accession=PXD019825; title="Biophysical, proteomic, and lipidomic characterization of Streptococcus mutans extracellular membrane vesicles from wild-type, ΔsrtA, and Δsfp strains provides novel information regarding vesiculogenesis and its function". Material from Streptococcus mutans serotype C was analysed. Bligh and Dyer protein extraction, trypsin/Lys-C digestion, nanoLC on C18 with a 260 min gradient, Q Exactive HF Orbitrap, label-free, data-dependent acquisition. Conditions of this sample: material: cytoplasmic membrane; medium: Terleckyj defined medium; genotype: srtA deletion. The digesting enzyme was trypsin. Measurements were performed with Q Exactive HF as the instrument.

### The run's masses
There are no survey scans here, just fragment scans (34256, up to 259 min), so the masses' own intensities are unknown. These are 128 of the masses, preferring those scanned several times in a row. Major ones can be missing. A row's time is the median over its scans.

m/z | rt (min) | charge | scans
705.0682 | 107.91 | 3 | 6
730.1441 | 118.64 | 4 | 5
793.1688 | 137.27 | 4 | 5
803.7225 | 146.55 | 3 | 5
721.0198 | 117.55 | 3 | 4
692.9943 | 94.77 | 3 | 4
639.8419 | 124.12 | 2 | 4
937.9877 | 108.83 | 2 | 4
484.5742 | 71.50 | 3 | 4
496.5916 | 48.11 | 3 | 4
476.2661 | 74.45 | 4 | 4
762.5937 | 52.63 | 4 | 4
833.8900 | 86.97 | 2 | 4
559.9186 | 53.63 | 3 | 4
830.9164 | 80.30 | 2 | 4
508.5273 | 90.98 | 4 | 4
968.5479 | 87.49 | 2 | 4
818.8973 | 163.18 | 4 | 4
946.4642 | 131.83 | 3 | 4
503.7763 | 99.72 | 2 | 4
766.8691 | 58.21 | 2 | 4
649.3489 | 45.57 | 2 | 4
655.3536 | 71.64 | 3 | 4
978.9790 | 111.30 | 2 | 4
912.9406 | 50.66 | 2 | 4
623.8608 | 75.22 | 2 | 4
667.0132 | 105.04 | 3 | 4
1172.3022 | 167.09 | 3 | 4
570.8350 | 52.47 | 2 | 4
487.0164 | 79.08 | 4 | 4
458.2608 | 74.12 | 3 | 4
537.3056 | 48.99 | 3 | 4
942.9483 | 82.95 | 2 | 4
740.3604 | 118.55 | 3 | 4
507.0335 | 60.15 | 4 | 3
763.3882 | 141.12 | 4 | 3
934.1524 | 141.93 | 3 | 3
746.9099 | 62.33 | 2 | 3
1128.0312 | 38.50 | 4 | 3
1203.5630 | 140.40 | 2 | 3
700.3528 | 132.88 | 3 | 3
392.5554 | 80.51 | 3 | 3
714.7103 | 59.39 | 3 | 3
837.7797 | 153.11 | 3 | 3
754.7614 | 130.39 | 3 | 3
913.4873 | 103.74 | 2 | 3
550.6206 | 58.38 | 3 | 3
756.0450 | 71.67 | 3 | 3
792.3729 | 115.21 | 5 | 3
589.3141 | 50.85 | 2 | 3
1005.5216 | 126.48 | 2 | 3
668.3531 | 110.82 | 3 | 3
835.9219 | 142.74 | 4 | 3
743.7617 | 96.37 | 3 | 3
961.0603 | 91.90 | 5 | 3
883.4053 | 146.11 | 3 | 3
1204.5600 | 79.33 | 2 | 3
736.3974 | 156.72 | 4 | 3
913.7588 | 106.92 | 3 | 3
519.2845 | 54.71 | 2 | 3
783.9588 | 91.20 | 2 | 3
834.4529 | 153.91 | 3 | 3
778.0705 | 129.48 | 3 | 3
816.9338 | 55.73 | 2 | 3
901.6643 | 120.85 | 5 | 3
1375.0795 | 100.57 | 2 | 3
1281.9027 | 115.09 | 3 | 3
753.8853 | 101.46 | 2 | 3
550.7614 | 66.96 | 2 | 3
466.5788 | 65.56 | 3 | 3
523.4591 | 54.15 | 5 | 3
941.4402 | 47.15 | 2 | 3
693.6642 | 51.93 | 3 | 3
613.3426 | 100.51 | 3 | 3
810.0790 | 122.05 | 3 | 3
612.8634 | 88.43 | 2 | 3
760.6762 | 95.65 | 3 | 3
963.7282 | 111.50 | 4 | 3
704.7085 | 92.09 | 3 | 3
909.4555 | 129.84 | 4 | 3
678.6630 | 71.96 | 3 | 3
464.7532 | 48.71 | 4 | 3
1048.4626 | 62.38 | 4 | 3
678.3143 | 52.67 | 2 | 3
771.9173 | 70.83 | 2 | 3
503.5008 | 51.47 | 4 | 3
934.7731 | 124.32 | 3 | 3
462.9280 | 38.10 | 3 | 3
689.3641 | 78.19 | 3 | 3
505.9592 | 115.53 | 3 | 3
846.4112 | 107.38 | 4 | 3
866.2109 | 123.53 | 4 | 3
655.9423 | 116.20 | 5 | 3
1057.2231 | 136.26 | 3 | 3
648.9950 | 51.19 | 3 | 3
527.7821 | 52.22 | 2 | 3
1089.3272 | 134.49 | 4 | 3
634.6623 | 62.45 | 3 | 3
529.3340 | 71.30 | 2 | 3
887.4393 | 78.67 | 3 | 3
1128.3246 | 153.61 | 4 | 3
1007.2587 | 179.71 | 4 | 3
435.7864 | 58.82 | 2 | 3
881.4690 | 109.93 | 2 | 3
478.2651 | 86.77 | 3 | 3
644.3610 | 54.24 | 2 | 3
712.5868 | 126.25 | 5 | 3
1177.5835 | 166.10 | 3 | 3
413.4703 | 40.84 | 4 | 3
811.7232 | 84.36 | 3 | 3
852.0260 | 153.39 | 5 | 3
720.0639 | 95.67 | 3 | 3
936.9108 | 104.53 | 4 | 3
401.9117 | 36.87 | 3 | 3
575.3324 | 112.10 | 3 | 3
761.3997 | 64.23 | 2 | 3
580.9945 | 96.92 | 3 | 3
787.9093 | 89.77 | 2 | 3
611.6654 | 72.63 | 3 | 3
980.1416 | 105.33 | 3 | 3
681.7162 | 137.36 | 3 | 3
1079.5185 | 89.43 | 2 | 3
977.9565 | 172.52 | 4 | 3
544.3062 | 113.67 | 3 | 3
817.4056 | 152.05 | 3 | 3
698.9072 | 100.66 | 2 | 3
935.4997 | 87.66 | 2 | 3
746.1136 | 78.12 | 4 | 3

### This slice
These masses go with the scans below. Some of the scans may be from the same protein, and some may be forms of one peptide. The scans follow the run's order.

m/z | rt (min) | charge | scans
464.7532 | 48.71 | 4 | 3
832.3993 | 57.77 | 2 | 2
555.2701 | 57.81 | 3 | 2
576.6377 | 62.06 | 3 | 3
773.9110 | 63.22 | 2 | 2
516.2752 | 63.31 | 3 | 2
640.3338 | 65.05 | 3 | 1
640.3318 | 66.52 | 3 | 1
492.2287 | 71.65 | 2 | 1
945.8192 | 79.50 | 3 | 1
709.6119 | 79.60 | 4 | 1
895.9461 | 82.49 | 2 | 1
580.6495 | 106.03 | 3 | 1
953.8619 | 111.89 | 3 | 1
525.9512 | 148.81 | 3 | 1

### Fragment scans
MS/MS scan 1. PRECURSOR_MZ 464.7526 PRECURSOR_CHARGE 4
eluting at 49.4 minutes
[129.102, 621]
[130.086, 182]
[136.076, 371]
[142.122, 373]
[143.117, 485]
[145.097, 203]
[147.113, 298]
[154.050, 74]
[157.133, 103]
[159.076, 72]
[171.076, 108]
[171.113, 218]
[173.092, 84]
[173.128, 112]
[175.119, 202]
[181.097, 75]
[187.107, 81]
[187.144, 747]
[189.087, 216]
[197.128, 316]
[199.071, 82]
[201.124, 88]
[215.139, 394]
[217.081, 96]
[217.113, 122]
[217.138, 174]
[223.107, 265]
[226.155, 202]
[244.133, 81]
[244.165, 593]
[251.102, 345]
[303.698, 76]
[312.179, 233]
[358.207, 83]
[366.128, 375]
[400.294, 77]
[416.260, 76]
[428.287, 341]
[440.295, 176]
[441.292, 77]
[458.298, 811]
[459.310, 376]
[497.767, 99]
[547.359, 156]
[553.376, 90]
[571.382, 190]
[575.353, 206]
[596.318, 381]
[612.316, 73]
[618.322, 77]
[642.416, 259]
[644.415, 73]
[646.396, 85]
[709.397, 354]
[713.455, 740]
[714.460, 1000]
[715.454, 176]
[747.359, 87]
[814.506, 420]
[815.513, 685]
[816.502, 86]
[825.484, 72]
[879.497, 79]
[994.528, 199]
Proposed sequence: KVSIFASEDGIIHTNPK
Match probability: 99%
Protein: HlyD family efflux transporter periplasmic adaptor subunit (IGS65_006445, A0AAX1K0S8)
Explained peaks: {"y1": 147.113, "y2": 244.165, "y3": 358.207, "y5": 596.318, "y6": 709.397, "y8": 879.497, "y9": 994.528, "y9²⁺": 497.767, "b4": 428.287, "b5": 575.353, "b6": 646.396, "y1-H2O": 129.102, "y1-NH3": 130.086, "y2-H2O": 226.155, "a4": 400.294, "a5": 547.359}
Probably mixed in: ITAALPTIK, charge 2, m/z 464.30; its peaks: b2 215.139, y4 458.298, y5 571.382, y6 642.416, y7 713.455, y8 814.506

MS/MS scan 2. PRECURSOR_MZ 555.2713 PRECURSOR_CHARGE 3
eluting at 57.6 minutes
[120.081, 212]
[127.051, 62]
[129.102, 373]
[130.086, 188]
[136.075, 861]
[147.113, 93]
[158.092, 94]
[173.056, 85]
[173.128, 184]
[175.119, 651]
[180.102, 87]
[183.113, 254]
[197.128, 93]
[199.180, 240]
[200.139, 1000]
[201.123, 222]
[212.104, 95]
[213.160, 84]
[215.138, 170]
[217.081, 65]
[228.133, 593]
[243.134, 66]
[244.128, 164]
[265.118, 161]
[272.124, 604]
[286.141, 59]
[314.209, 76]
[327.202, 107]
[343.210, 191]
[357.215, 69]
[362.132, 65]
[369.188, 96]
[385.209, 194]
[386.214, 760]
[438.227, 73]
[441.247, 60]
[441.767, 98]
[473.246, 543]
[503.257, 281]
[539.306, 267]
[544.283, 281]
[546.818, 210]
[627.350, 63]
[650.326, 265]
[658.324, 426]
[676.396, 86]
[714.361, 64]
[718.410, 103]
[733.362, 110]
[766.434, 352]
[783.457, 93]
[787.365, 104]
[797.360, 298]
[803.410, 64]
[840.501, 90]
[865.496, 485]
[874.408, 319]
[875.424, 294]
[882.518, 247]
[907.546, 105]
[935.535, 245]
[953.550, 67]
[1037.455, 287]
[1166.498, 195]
Proposed sequence: GDVLIEYSENASPNR
Match probability: 99%
Protein: HlyD family efflux transporter periplasmic adaptor subunit (IGS65_006445, A0AAX1K0S8)
Explained peaks: {"y1": 175.119, "y3": 386.214, "y4": 473.246, "y5": 544.283, "y6": 658.324, "y7": 787.365, "y8": 874.408, "y9": 1037.455, "y10": 1166.498, "b2": 173.056, "b3": 272.124, "b4": 385.209, "y1-NH3": 158.092, "y3-NH3": 369.188, "a3": 244.128, "a4": 357.215, "imm(Y)": 136.075}

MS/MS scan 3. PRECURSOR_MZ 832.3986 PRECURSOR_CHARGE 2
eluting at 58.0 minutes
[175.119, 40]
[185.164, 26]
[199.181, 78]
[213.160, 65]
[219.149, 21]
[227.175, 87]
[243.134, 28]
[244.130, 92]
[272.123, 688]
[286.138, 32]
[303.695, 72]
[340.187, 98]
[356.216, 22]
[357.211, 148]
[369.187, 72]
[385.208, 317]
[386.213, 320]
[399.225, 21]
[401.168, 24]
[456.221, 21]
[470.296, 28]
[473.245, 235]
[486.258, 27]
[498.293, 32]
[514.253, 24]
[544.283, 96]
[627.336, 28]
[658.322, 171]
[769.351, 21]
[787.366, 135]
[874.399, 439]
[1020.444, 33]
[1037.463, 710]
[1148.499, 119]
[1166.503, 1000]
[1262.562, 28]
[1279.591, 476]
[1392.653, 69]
Same neutral mass as scan 2, in a different charge state and at about the same time. The peaks in common include scan 2's y3, y4, y5, y6, y7, y8, y9 and y10.
Proposed sequence: GDVLIEYSENASPNR
Match probability: 99%
Protein: HlyD family efflux transporter periplasmic adaptor subunit (IGS65_006445, A0AAX1K0S8)
Explained peaks: {"y1": 175.119, "y3": 386.213, "y4": 473.245, "y5": 544.283, "y6": 658.322, "y7": 787.366, "y8": 874.399, "y9": 1037.463, "y10": 1166.503, "y11": 1279.591, "b3": 272.123, "b4": 385.208, "b5": 498.293, "b6": 627.336, "y3-NH3": 369.187, "y4-NH3": 456.221, "y7-H2O": 769.351, "y9-NH3": 1020.444, "y10-H2O": 1148.499, "y11-NH3": 1262.562, "a3": 244.130, "a4": 357.211, "a5": 470.296, "internal VL-CO": 185.164, "internal LI-CO": 199.181, "internal VL": 213.160, "internal LI": 227.175, "internal IE": 243.134, "internal LIE": 356.216}

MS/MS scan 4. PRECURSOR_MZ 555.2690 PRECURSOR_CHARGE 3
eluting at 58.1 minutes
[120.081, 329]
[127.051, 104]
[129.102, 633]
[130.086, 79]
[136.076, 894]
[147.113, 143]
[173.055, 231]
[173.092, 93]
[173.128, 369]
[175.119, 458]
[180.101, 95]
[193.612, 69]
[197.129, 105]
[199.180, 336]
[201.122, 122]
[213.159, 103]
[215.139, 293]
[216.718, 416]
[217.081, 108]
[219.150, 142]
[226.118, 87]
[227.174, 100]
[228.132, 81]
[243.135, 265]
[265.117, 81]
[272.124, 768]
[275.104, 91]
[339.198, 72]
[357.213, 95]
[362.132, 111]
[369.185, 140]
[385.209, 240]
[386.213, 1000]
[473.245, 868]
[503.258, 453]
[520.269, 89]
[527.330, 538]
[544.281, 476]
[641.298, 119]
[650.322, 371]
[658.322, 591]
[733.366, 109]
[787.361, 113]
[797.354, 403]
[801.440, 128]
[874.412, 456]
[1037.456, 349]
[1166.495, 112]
The same neutral mass as scan 3, at another charge and at about the same time. Recurring here: that scan's y3, y4, y5, y6, y7, y8, y9 and y10.
Proposed sequence: GDVLIEYSENASPNR
Match probability: 99%
Protein: HlyD family efflux transporter periplasmic adaptor subunit (IGS65_006445, A0AAX1K0S8)
Explained peaks: {"y1": 175.119, "y3": 386.213, "y3²⁺": 193.612, "y4": 473.245, "y5": 544.281, "y6": 658.322, "y7": 787.361, "y8": 874.412, "y9": 1037.456, "y10": 1166.495, "b2": 173.055, "b3": 272.124, "b4": 385.209, "y3-NH3": 369.185, "y6-NH3": 641.298, "a4": 357.213, "internal LI-CO": 199.180, "internal VL": 213.159, "internal IE-CO": 215.139, "internal SE": 217.081, "internal LI": 227.174, "internal IE": 243.135, "imm(Y)": 136.076}

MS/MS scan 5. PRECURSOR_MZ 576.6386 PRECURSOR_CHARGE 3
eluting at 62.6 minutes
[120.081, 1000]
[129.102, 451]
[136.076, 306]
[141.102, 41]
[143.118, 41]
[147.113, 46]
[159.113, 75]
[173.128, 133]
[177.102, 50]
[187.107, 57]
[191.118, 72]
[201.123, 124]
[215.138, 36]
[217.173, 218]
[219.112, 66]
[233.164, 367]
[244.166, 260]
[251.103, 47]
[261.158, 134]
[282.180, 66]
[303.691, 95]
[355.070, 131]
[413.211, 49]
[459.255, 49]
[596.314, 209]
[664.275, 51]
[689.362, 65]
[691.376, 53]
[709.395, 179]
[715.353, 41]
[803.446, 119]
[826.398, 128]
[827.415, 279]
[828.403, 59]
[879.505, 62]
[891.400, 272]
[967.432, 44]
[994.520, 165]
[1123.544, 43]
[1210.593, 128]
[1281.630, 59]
Compared with scan 1, the neutral mass is about 128.09 Da lighter. Shared peaks include scan 1's y1, y2, y5, y6, y8 and y9.
Proposed sequence: VSIFASEDGIIHTNPK
Match probability: 99%
Protein: HlyD family efflux transporter periplasmic adaptor subunit (IGS65_006445, A0AAX1K0S8)
Explained peaks: {"y1": 147.113, "y2": 244.166, "y4": 459.255, "y5": 596.314, "y6": 709.395, "y8": 879.505, "y9": 994.520, "y11": 1210.593, "y12": 1281.630, "b2": 187.107, "y1-H2O": 129.102, "y6-H2O": 691.376, "b3-H2O": 282.180, "a2": 159.113, "internal SI-CO": 173.128, "internal FA-CO": 191.118, "internal SI": 201.123, "internal FA": 219.112, "internal IF-CO": 233.164, "internal IF": 261.158, "imm(F)": 120.081}

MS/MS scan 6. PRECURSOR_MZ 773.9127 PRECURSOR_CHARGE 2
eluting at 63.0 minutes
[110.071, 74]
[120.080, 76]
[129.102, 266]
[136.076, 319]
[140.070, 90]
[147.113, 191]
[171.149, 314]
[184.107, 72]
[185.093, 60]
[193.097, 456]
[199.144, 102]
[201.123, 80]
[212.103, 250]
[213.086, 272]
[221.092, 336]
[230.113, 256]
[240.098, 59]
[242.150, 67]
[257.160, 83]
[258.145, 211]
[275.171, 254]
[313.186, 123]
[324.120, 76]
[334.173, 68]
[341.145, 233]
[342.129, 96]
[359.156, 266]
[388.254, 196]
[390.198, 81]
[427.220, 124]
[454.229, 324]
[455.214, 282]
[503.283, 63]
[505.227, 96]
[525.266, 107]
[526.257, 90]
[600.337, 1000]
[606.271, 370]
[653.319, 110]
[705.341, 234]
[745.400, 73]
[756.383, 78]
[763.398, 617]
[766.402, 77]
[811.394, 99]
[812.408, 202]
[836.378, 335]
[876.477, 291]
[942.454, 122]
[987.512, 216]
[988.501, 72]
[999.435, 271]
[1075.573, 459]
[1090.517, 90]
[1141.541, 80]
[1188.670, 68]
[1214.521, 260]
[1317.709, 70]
Proposed sequence: QTEIAQIYPDIQK
Match probability: 99%
Protein: HlyD family efflux transporter periplasmic adaptor subunit (IGS65_006445, A0AAX1K0S8)
Explained peaks: {"y1": 147.113, "y2": 275.171, "y3": 388.254, "y4": 503.283, "y5": 600.337, "y6": 763.398, "y7": 876.477, "y9": 1075.573, "y10": 1188.670, "y11": 1317.709, "b2": 230.113, "b3": 359.156, "y1-H2O": 129.102, "y2-H2O": 257.160, "y2-NH3": 258.145, "y6-H2O": 745.400, "y8-NH3": 987.512, "b2-H2O": 212.103, "b2-NH3": 213.086, "b3-H2O": 341.145, "b3-NH3": 342.129, "b4-H2O": 454.229, "b4-NH3": 455.214, "b5-H2O": 525.266, "b5-NH3": 526.257, "b6-H2O": 653.319, "b7-H2O": 766.402, "b10-H2O": 1141.541, "internal QI": 242.150, "internal IAQ": 313.186, "imm(Y)": 136.076}
Probably mixed in: GYLSQYMVTDNEK, charge 2, m/z 774.36; its peaks: b2 221.092, b3 334.173, y3 390.198, y4 505.227, y5 606.271, y6 705.341, y7 836.378

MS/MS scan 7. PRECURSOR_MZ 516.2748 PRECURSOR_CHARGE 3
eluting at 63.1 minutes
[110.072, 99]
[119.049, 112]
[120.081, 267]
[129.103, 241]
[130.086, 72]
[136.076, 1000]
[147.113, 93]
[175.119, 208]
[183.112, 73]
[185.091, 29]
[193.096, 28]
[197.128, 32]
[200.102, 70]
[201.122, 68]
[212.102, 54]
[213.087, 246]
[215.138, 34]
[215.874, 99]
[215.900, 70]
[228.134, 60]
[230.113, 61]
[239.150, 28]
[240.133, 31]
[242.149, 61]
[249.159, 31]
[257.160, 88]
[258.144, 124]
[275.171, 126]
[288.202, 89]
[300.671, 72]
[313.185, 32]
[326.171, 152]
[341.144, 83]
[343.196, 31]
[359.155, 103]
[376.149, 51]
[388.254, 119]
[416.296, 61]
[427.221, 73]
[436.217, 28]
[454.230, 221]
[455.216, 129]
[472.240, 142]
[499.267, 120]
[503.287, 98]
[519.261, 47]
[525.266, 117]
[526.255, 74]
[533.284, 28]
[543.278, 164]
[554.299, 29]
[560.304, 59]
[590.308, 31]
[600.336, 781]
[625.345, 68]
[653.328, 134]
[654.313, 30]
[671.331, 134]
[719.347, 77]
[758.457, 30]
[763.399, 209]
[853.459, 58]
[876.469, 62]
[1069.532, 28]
Same neutral mass as scan 6, at another charge and at about the same time. Shared peaks include scan 6's b2, b3, y1, y2, y3, y4, y5 and y6.
Proposed sequence: QTEIAQIYPDIQK
Match probability: 99%
Protein: HlyD family efflux transporter periplasmic adaptor subunit (IGS65_006445, A0AAX1K0S8)
Explained peaks: {"y1": 147.113, "y2": 275.171, "y3": 388.254, "y4": 503.287, "y5": 600.336, "y5²⁺": 300.671, "y6": 763.399, "b2": 230.113, "b3": 359.155, "b4": 472.240, "b5": 543.278, "b6": 671.331, "y1-H2O": 129.103, "y1-NH3": 130.086, "y2-H2O": 257.160, "y2-NH3": 258.144, "b2-H2O": 212.102, "b2-NH3": 213.087, "b3-H2O": 341.144, "b4-H2O": 454.230, "b4-NH3": 455.216, "b5-H2O": 525.266, "b5-NH3": 526.255, "b6-H2O": 653.328, "b6-NH3": 654.313, "internal AQ": 200.102, "internal QI": 242.149, "internal IAQ": 313.185, "internal PDI": 326.171, "internal YPD": 376.149, "imm(Y)": 136.076}

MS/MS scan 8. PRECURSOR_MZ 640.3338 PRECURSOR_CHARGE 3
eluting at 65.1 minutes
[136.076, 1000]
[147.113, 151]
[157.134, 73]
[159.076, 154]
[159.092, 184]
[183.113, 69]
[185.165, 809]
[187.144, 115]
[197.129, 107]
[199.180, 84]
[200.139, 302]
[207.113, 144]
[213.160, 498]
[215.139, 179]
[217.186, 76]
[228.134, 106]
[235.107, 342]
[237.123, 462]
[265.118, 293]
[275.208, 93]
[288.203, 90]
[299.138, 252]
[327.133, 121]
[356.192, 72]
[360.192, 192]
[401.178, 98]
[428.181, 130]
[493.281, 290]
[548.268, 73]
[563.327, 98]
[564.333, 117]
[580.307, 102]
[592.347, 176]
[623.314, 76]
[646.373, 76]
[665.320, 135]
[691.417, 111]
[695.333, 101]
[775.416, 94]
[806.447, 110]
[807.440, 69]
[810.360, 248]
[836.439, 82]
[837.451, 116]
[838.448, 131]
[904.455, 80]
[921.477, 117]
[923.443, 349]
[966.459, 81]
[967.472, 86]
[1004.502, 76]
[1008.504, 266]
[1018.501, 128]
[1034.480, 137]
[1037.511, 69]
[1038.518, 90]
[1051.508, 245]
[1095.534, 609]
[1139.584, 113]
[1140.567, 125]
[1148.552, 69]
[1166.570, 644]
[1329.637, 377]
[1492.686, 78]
Proposed sequence: VLITYYASSDDVVSMKK
Match probability: 99%
Protein: HlyD family efflux transporter periplasmic adaptor subunit (IGS65_006445, A0AAX1K0S8)
Explained peaks: {"y1": 147.113, "y2": 275.208, "y4": 493.281, "y5": 592.347, "y6": 691.417, "y7": 806.447, "y8": 921.477, "y9": 1008.504, "y10": 1095.534, "y10²⁺": 548.268, "y11": 1166.570, "y12": 1329.637, "y12²⁺": 665.320, "y13": 1492.686, "b2": 213.160, "y11-H2O": 1148.552, "a2": 185.165, "internal AS": 159.076, "internal IT-CO": 187.144, "internal IT-H2O": 197.129, "internal YA-CO": 207.113, "internal IT": 215.139, "internal YA": 235.107, "internal TY-CO": 237.123, "internal TY": 265.118, "internal YY-CO": 299.138, "internal YY": 327.133, "internal TYY": 428.181, "imm(Y)": 136.076}
Probably mixed in: DFNEEIASVEK, charge 2, m/z 640.81; its peaks: y6 646.373, y7 775.416, y8 904.455, y9 1018.501

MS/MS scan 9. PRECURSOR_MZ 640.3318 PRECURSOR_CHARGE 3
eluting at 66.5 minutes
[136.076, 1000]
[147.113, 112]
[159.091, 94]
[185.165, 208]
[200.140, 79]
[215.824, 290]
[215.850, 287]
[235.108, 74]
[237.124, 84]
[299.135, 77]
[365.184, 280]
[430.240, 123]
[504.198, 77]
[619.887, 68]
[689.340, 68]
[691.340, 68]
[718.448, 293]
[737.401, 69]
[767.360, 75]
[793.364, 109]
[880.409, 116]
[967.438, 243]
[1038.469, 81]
Proposed sequence: KVLITYYASSDDVVSMK
Match probability: 90%
Protein: HlyD family efflux transporter periplasmic adaptor subunit (IGS65_006445, A0AAX1K0S8)
Explained peaks: {"y1": 147.113, "y3": 365.184, "y7": 793.364, "y8": 880.409, "y9": 967.438, "y10": 1038.469, "b6": 718.448, "internal YA": 235.108, "imm(Y)": 136.076}

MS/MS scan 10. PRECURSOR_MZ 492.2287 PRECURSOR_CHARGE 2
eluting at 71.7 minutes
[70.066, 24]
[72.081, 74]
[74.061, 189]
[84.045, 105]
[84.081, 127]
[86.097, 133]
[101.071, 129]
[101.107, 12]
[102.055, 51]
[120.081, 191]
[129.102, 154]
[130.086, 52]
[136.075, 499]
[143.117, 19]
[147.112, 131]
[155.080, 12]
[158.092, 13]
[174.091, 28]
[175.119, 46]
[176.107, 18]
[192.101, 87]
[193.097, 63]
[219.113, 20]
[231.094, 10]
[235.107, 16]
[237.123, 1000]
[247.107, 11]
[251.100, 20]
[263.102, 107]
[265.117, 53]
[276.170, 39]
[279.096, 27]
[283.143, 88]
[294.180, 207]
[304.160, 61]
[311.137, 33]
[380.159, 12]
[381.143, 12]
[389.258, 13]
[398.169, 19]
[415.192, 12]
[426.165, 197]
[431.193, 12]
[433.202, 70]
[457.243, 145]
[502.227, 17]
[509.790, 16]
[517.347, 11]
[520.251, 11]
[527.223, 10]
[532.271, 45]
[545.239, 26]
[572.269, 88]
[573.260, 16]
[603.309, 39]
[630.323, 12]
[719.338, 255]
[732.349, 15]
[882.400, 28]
Proposed sequence: TYFDYFK
Match probability: 99%
Protein: HlyD family efflux transporter periplasmic adaptor subunit (IGS65_006445, A0AAX1K0S8)
Explained peaks: {"y1": 147.112, "y2": 294.180, "y3": 457.243, "y4": 572.269, "y5": 719.338, "y6": 882.400, "b2": 265.117, "y1-H2O": 129.102, "y1-NH3": 130.086, "b2-H2O": 247.107, "a1": 74.061, "a2": 237.123, "internal FD-CO": 235.107, "internal DY-CO": 251.100, "internal FD": 263.102, "internal DY": 279.096, "internal YF-CO": 283.143, "internal YF": 311.137, "internal YFD": 426.165, "imm(K-NH3)": 84.081, "imm(K)": 101.107, "imm(F)": 120.081, "imm(Y)": 136.075}
Probably mixed in: KFLKPGFEAITEAVEER, charge 4, m/z 491.77; its peaks: y1 175.119, b2 276.170, y2 304.160, y3 433.202, b4 517.347, y4 532.271, y5 603.309, y6 732.349

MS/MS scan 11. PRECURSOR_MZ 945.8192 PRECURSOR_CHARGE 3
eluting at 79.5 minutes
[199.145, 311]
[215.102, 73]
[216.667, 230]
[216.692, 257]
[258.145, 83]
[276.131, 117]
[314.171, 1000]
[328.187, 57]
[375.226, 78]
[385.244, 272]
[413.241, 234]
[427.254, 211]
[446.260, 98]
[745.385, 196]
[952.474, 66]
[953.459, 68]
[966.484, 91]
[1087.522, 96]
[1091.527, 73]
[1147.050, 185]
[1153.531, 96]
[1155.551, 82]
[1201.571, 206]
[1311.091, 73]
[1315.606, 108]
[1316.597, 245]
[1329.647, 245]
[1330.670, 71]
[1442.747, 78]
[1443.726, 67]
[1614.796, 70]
Proposed sequence: VVDVIQSYSDSSIIKNNLDNNAAVEK
Match probability: 90%
Protein: HlyD family efflux transporter periplasmic adaptor subunit (IGS65_006445, A0AAX1K0S8)
Explained peaks: {"y3": 375.226, "y4": 446.260, "y7": 745.385, "y10": 1087.522, "y11": 1201.571, "y13": 1442.747, "y18²⁺": 966.484, "y20²⁺": 1091.527, "y21²⁺": 1155.551, "b2": 199.145, "b3": 314.171, "b4": 413.241, "y2-H2O": 258.145, "y21-NH3²⁺": 1147.050, "a4": 385.244, "internal VD": 215.102, "internal DVI": 328.187, "internal VDVI": 427.254}

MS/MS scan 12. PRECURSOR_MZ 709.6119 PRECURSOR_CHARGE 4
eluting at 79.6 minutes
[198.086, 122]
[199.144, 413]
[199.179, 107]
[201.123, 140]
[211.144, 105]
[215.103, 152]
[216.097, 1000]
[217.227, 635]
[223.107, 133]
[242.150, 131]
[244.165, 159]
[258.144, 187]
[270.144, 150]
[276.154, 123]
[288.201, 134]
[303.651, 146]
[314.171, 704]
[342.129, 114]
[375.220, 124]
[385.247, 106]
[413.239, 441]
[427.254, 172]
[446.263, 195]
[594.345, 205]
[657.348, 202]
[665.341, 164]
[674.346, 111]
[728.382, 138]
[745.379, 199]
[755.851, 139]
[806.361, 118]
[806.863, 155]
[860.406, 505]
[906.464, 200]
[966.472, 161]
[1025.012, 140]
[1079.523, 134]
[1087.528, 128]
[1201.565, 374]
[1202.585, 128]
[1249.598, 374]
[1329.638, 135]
Same neutral mass as scan 11, at another charge and at about the same time. The peaks in common include scan 11's b3, b4, y3, y4, y7, y10, y11 and y18²⁺.
Proposed sequence: VVDVIQSYSDSSIIKNNLDNNAAVEK
Match probability: 90%
Protein: HlyD family efflux transporter periplasmic adaptor subunit (IGS65_006445, A0AAX1K0S8)
Explained peaks: {"y2": 276.154, "y3": 375.220, "y4": 446.263, "y7": 745.379, "y8": 860.406, "y10": 1087.528, "y11": 1201.565, "y12²⁺": 665.341, "y18²⁺": 966.472, "b2": 199.144, "b3": 314.171, "b4": 413.239, "y2-H2O": 258.144, "internal AAV": 242.150, "internal VDVI": 427.254}

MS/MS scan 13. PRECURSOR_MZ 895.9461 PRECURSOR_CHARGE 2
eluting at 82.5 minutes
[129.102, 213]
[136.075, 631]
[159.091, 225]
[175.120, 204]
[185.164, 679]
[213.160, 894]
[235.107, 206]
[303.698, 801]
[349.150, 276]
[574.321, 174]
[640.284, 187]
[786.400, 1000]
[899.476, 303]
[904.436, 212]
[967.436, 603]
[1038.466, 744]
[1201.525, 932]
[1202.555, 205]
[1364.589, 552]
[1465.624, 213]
Compared with scan 8, the neutral mass is about 128.10 Da lighter. Recurring here: that scan's b2. Shifted by that mass: that scan's y10 to 967.436 (y9 here), y11 to 1038.466 (y10 here), y12 to 1201.525 (y11 here), y13 to 1364.589 (y12 here).
Proposed sequence: VLITYYASSDDVVSMK
Match probability: 90%
Protein: HlyD family efflux transporter periplasmic adaptor subunit (IGS65_006445, A0AAX1K0S8)
Explained peaks: {"y9": 967.436, "y10": 1038.466, "y11": 1201.525, "y12": 1364.589, "y13": 1465.624, "b2": 213.160, "y1-H2O": 129.102, "a2": 185.164, "internal YA": 235.107, "imm(Y)": 136.075}

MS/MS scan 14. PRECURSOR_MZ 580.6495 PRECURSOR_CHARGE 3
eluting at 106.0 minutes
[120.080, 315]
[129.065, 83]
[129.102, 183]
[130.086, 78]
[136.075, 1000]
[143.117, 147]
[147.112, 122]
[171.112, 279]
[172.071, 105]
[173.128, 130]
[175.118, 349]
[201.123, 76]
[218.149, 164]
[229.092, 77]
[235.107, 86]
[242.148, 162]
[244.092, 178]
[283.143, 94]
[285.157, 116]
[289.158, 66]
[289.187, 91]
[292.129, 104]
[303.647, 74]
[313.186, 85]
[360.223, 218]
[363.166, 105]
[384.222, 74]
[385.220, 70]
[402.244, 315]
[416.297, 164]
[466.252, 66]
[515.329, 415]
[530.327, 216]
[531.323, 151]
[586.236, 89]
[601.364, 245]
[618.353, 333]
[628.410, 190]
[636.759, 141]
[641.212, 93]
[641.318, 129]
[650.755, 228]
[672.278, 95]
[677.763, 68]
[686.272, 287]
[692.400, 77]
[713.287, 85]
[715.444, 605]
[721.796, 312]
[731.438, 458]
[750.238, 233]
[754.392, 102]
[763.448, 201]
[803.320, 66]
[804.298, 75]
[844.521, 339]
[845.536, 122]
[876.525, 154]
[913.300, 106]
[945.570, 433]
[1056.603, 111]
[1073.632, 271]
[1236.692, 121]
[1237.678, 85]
Proposed sequence: LGADFYQTLLSDLKR
Match probability: 99%
Protein: FAD-binding oxidoreductase (IGS65_001360, A0AAX1K337)
Explained peaks: {"y1": 175.118, "y3": 416.297, "y4": 531.323, "y5": 618.353, "y6": 731.438, "y7": 844.521, "y8": 945.570, "y9": 1073.632, "y10": 1236.692, "b2": 171.112, "b3": 242.148, "y9-NH3": 1056.603, "a2": 143.117, "internal GAD": 244.092, "imm(F)": 120.080, "imm(Y)": 136.075}
Probably mixed in: M[Oxidation]PC[Carbamidomethyl]TEDYLSLILNR, charge 3, m/z 580.95; its peaks: y3 402.244, y4 515.329, y5 628.410, y6 715.444, b6 750.238, b7 913.300

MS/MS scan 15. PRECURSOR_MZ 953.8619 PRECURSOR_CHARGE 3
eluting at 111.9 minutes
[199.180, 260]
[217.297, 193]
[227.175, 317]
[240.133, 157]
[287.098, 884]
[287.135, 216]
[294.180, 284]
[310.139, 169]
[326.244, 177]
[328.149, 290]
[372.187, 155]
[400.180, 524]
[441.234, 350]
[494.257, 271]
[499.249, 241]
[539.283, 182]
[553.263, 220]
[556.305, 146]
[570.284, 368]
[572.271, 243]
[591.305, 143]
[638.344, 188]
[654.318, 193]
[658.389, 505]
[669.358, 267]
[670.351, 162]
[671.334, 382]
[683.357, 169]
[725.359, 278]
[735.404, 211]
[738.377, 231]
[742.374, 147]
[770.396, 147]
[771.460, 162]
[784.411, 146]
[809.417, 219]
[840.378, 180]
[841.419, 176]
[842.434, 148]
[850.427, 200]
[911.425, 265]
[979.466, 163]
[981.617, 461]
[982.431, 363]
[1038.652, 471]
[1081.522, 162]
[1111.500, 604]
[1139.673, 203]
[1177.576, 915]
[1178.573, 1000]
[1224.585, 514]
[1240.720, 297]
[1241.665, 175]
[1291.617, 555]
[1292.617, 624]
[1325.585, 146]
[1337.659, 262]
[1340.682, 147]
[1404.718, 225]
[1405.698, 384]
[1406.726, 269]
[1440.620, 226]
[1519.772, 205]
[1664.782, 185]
Proposed sequence: VTGLANVYAASGLGSSGLTTGPLIGNQLVK as its M+1 isotope
Match probability: 60%
Not ruled out: another sequence or form (prob. 40%)
Protein: FAD-binding oxidoreductase (IGS65_001360, A0AAX1K337), if the peptide is right
Explained peaks: {"y6": 658.389, "y7": 771.460, "y9": 981.617, "y11": 1139.673, "y12": 1240.720, "b6": 556.305, "b3-H2O": 240.133, "b6-NH3": 539.283, "b7-NH3": 638.344}

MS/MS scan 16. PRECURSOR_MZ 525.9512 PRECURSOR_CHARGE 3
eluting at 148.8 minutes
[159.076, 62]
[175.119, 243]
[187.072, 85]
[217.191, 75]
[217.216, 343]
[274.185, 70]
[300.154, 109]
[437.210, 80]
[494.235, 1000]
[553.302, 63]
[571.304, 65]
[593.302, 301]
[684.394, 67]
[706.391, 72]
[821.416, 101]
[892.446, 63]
Proposed sequence: ADLTGLLADLVGFDR
Match probability: 99%
Protein: FAD-binding oxidoreductase (IGS65_001360, A0AAX1K337)
Explained peaks: {"y1": 175.119, "y3": 437.210, "y4": 494.235, "y5": 593.302, "y6": 706.391, "y7": 821.416, "y8": 892.446, "b2": 187.072, "b3": 300.154, "b6": 571.304, "b7": 684.394, "b6-H2O": 553.302, "a2": 159.076}

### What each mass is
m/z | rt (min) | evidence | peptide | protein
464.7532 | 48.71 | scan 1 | KVSIFASEDGIIHTNPK | HlyD family efflux transporter periplasmic adaptor subunit (A0AAX1K0S8)
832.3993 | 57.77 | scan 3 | GDVLIEYSENASPNR | HlyD family efflux transporter periplasmic adaptor subunit (A0AAX1K0S8)
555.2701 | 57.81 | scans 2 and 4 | GDVLIEYSENASPNR | HlyD family efflux transporter periplasmic adaptor subunit (A0AAX1K0S8)
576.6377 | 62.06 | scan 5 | VSIFASEDGIIHTNPK | HlyD family efflux transporter periplasmic adaptor subunit (A0AAX1K0S8)
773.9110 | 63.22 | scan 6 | QTEIAQIYPDIQK | HlyD family efflux transporter periplasmic adaptor subunit (A0AAX1K0S8)
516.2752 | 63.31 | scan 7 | QTEIAQIYPDIQK | HlyD family efflux transporter periplasmic adaptor subunit (A0AAX1K0S8)
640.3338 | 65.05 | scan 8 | VLITYYASSDDVVSMKK | HlyD family efflux transporter periplasmic adaptor subunit (A0AAX1K0S8)
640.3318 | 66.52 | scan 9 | KVLITYYASSDDVVSMK | HlyD family efflux transporter periplasmic adaptor subunit (A0AAX1K0S8)
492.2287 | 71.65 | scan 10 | TYFDYFK | HlyD family efflux transporter periplasmic adaptor subunit (A0AAX1K0S8)
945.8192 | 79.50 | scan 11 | VVDVIQSYSDSSIIKNNLDNNAAVEK | HlyD family efflux transporter periplasmic adaptor subunit (A0AAX1K0S8)
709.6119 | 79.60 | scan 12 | VVDVIQSYSDSSIIKNNLDNNAAVEK | HlyD family efflux transporter periplasmic adaptor subunit (A0AAX1K0S8)
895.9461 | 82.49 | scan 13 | VLITYYASSDDVVSMK | HlyD family efflux transporter periplasmic adaptor subunit (A0AAX1K0S8)
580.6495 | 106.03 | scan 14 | LGADFYQTLLSDLKR | FAD-binding oxidoreductase (A0AAX1K337)
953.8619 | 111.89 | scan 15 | VTGLANVYAASGLGSSGLTTGPLIGNQLVK as its M+1 isotope (uncertain) | FAD-binding oxidoreductase (A0AAX1K337), if the peptide is right
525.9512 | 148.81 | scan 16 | ADLTGLLADLVGFDR | FAD-binding oxidoreductase (A0AAX1K337)

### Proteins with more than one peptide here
- Scans 1, 2, 3, 4, 5, 6, 7, 8, 9, 10, 11, 12 and 13: 9 peptides of HlyD family efflux transporter periplasmic adaptor subunit (IGS65_006445, A0AAX1K0S8). These scans cover residues 58-98, 157-173, 183-195, 198-215 and 285-291 of its 300 residues.
- Scans 14 and 16: 2 peptides of FAD-binding oxidoreductase (IGS65_001360, A0AAX1K337). These scans cover residues 64-78 and 127-141 of its 367 residues. Scan 15 may belong here too.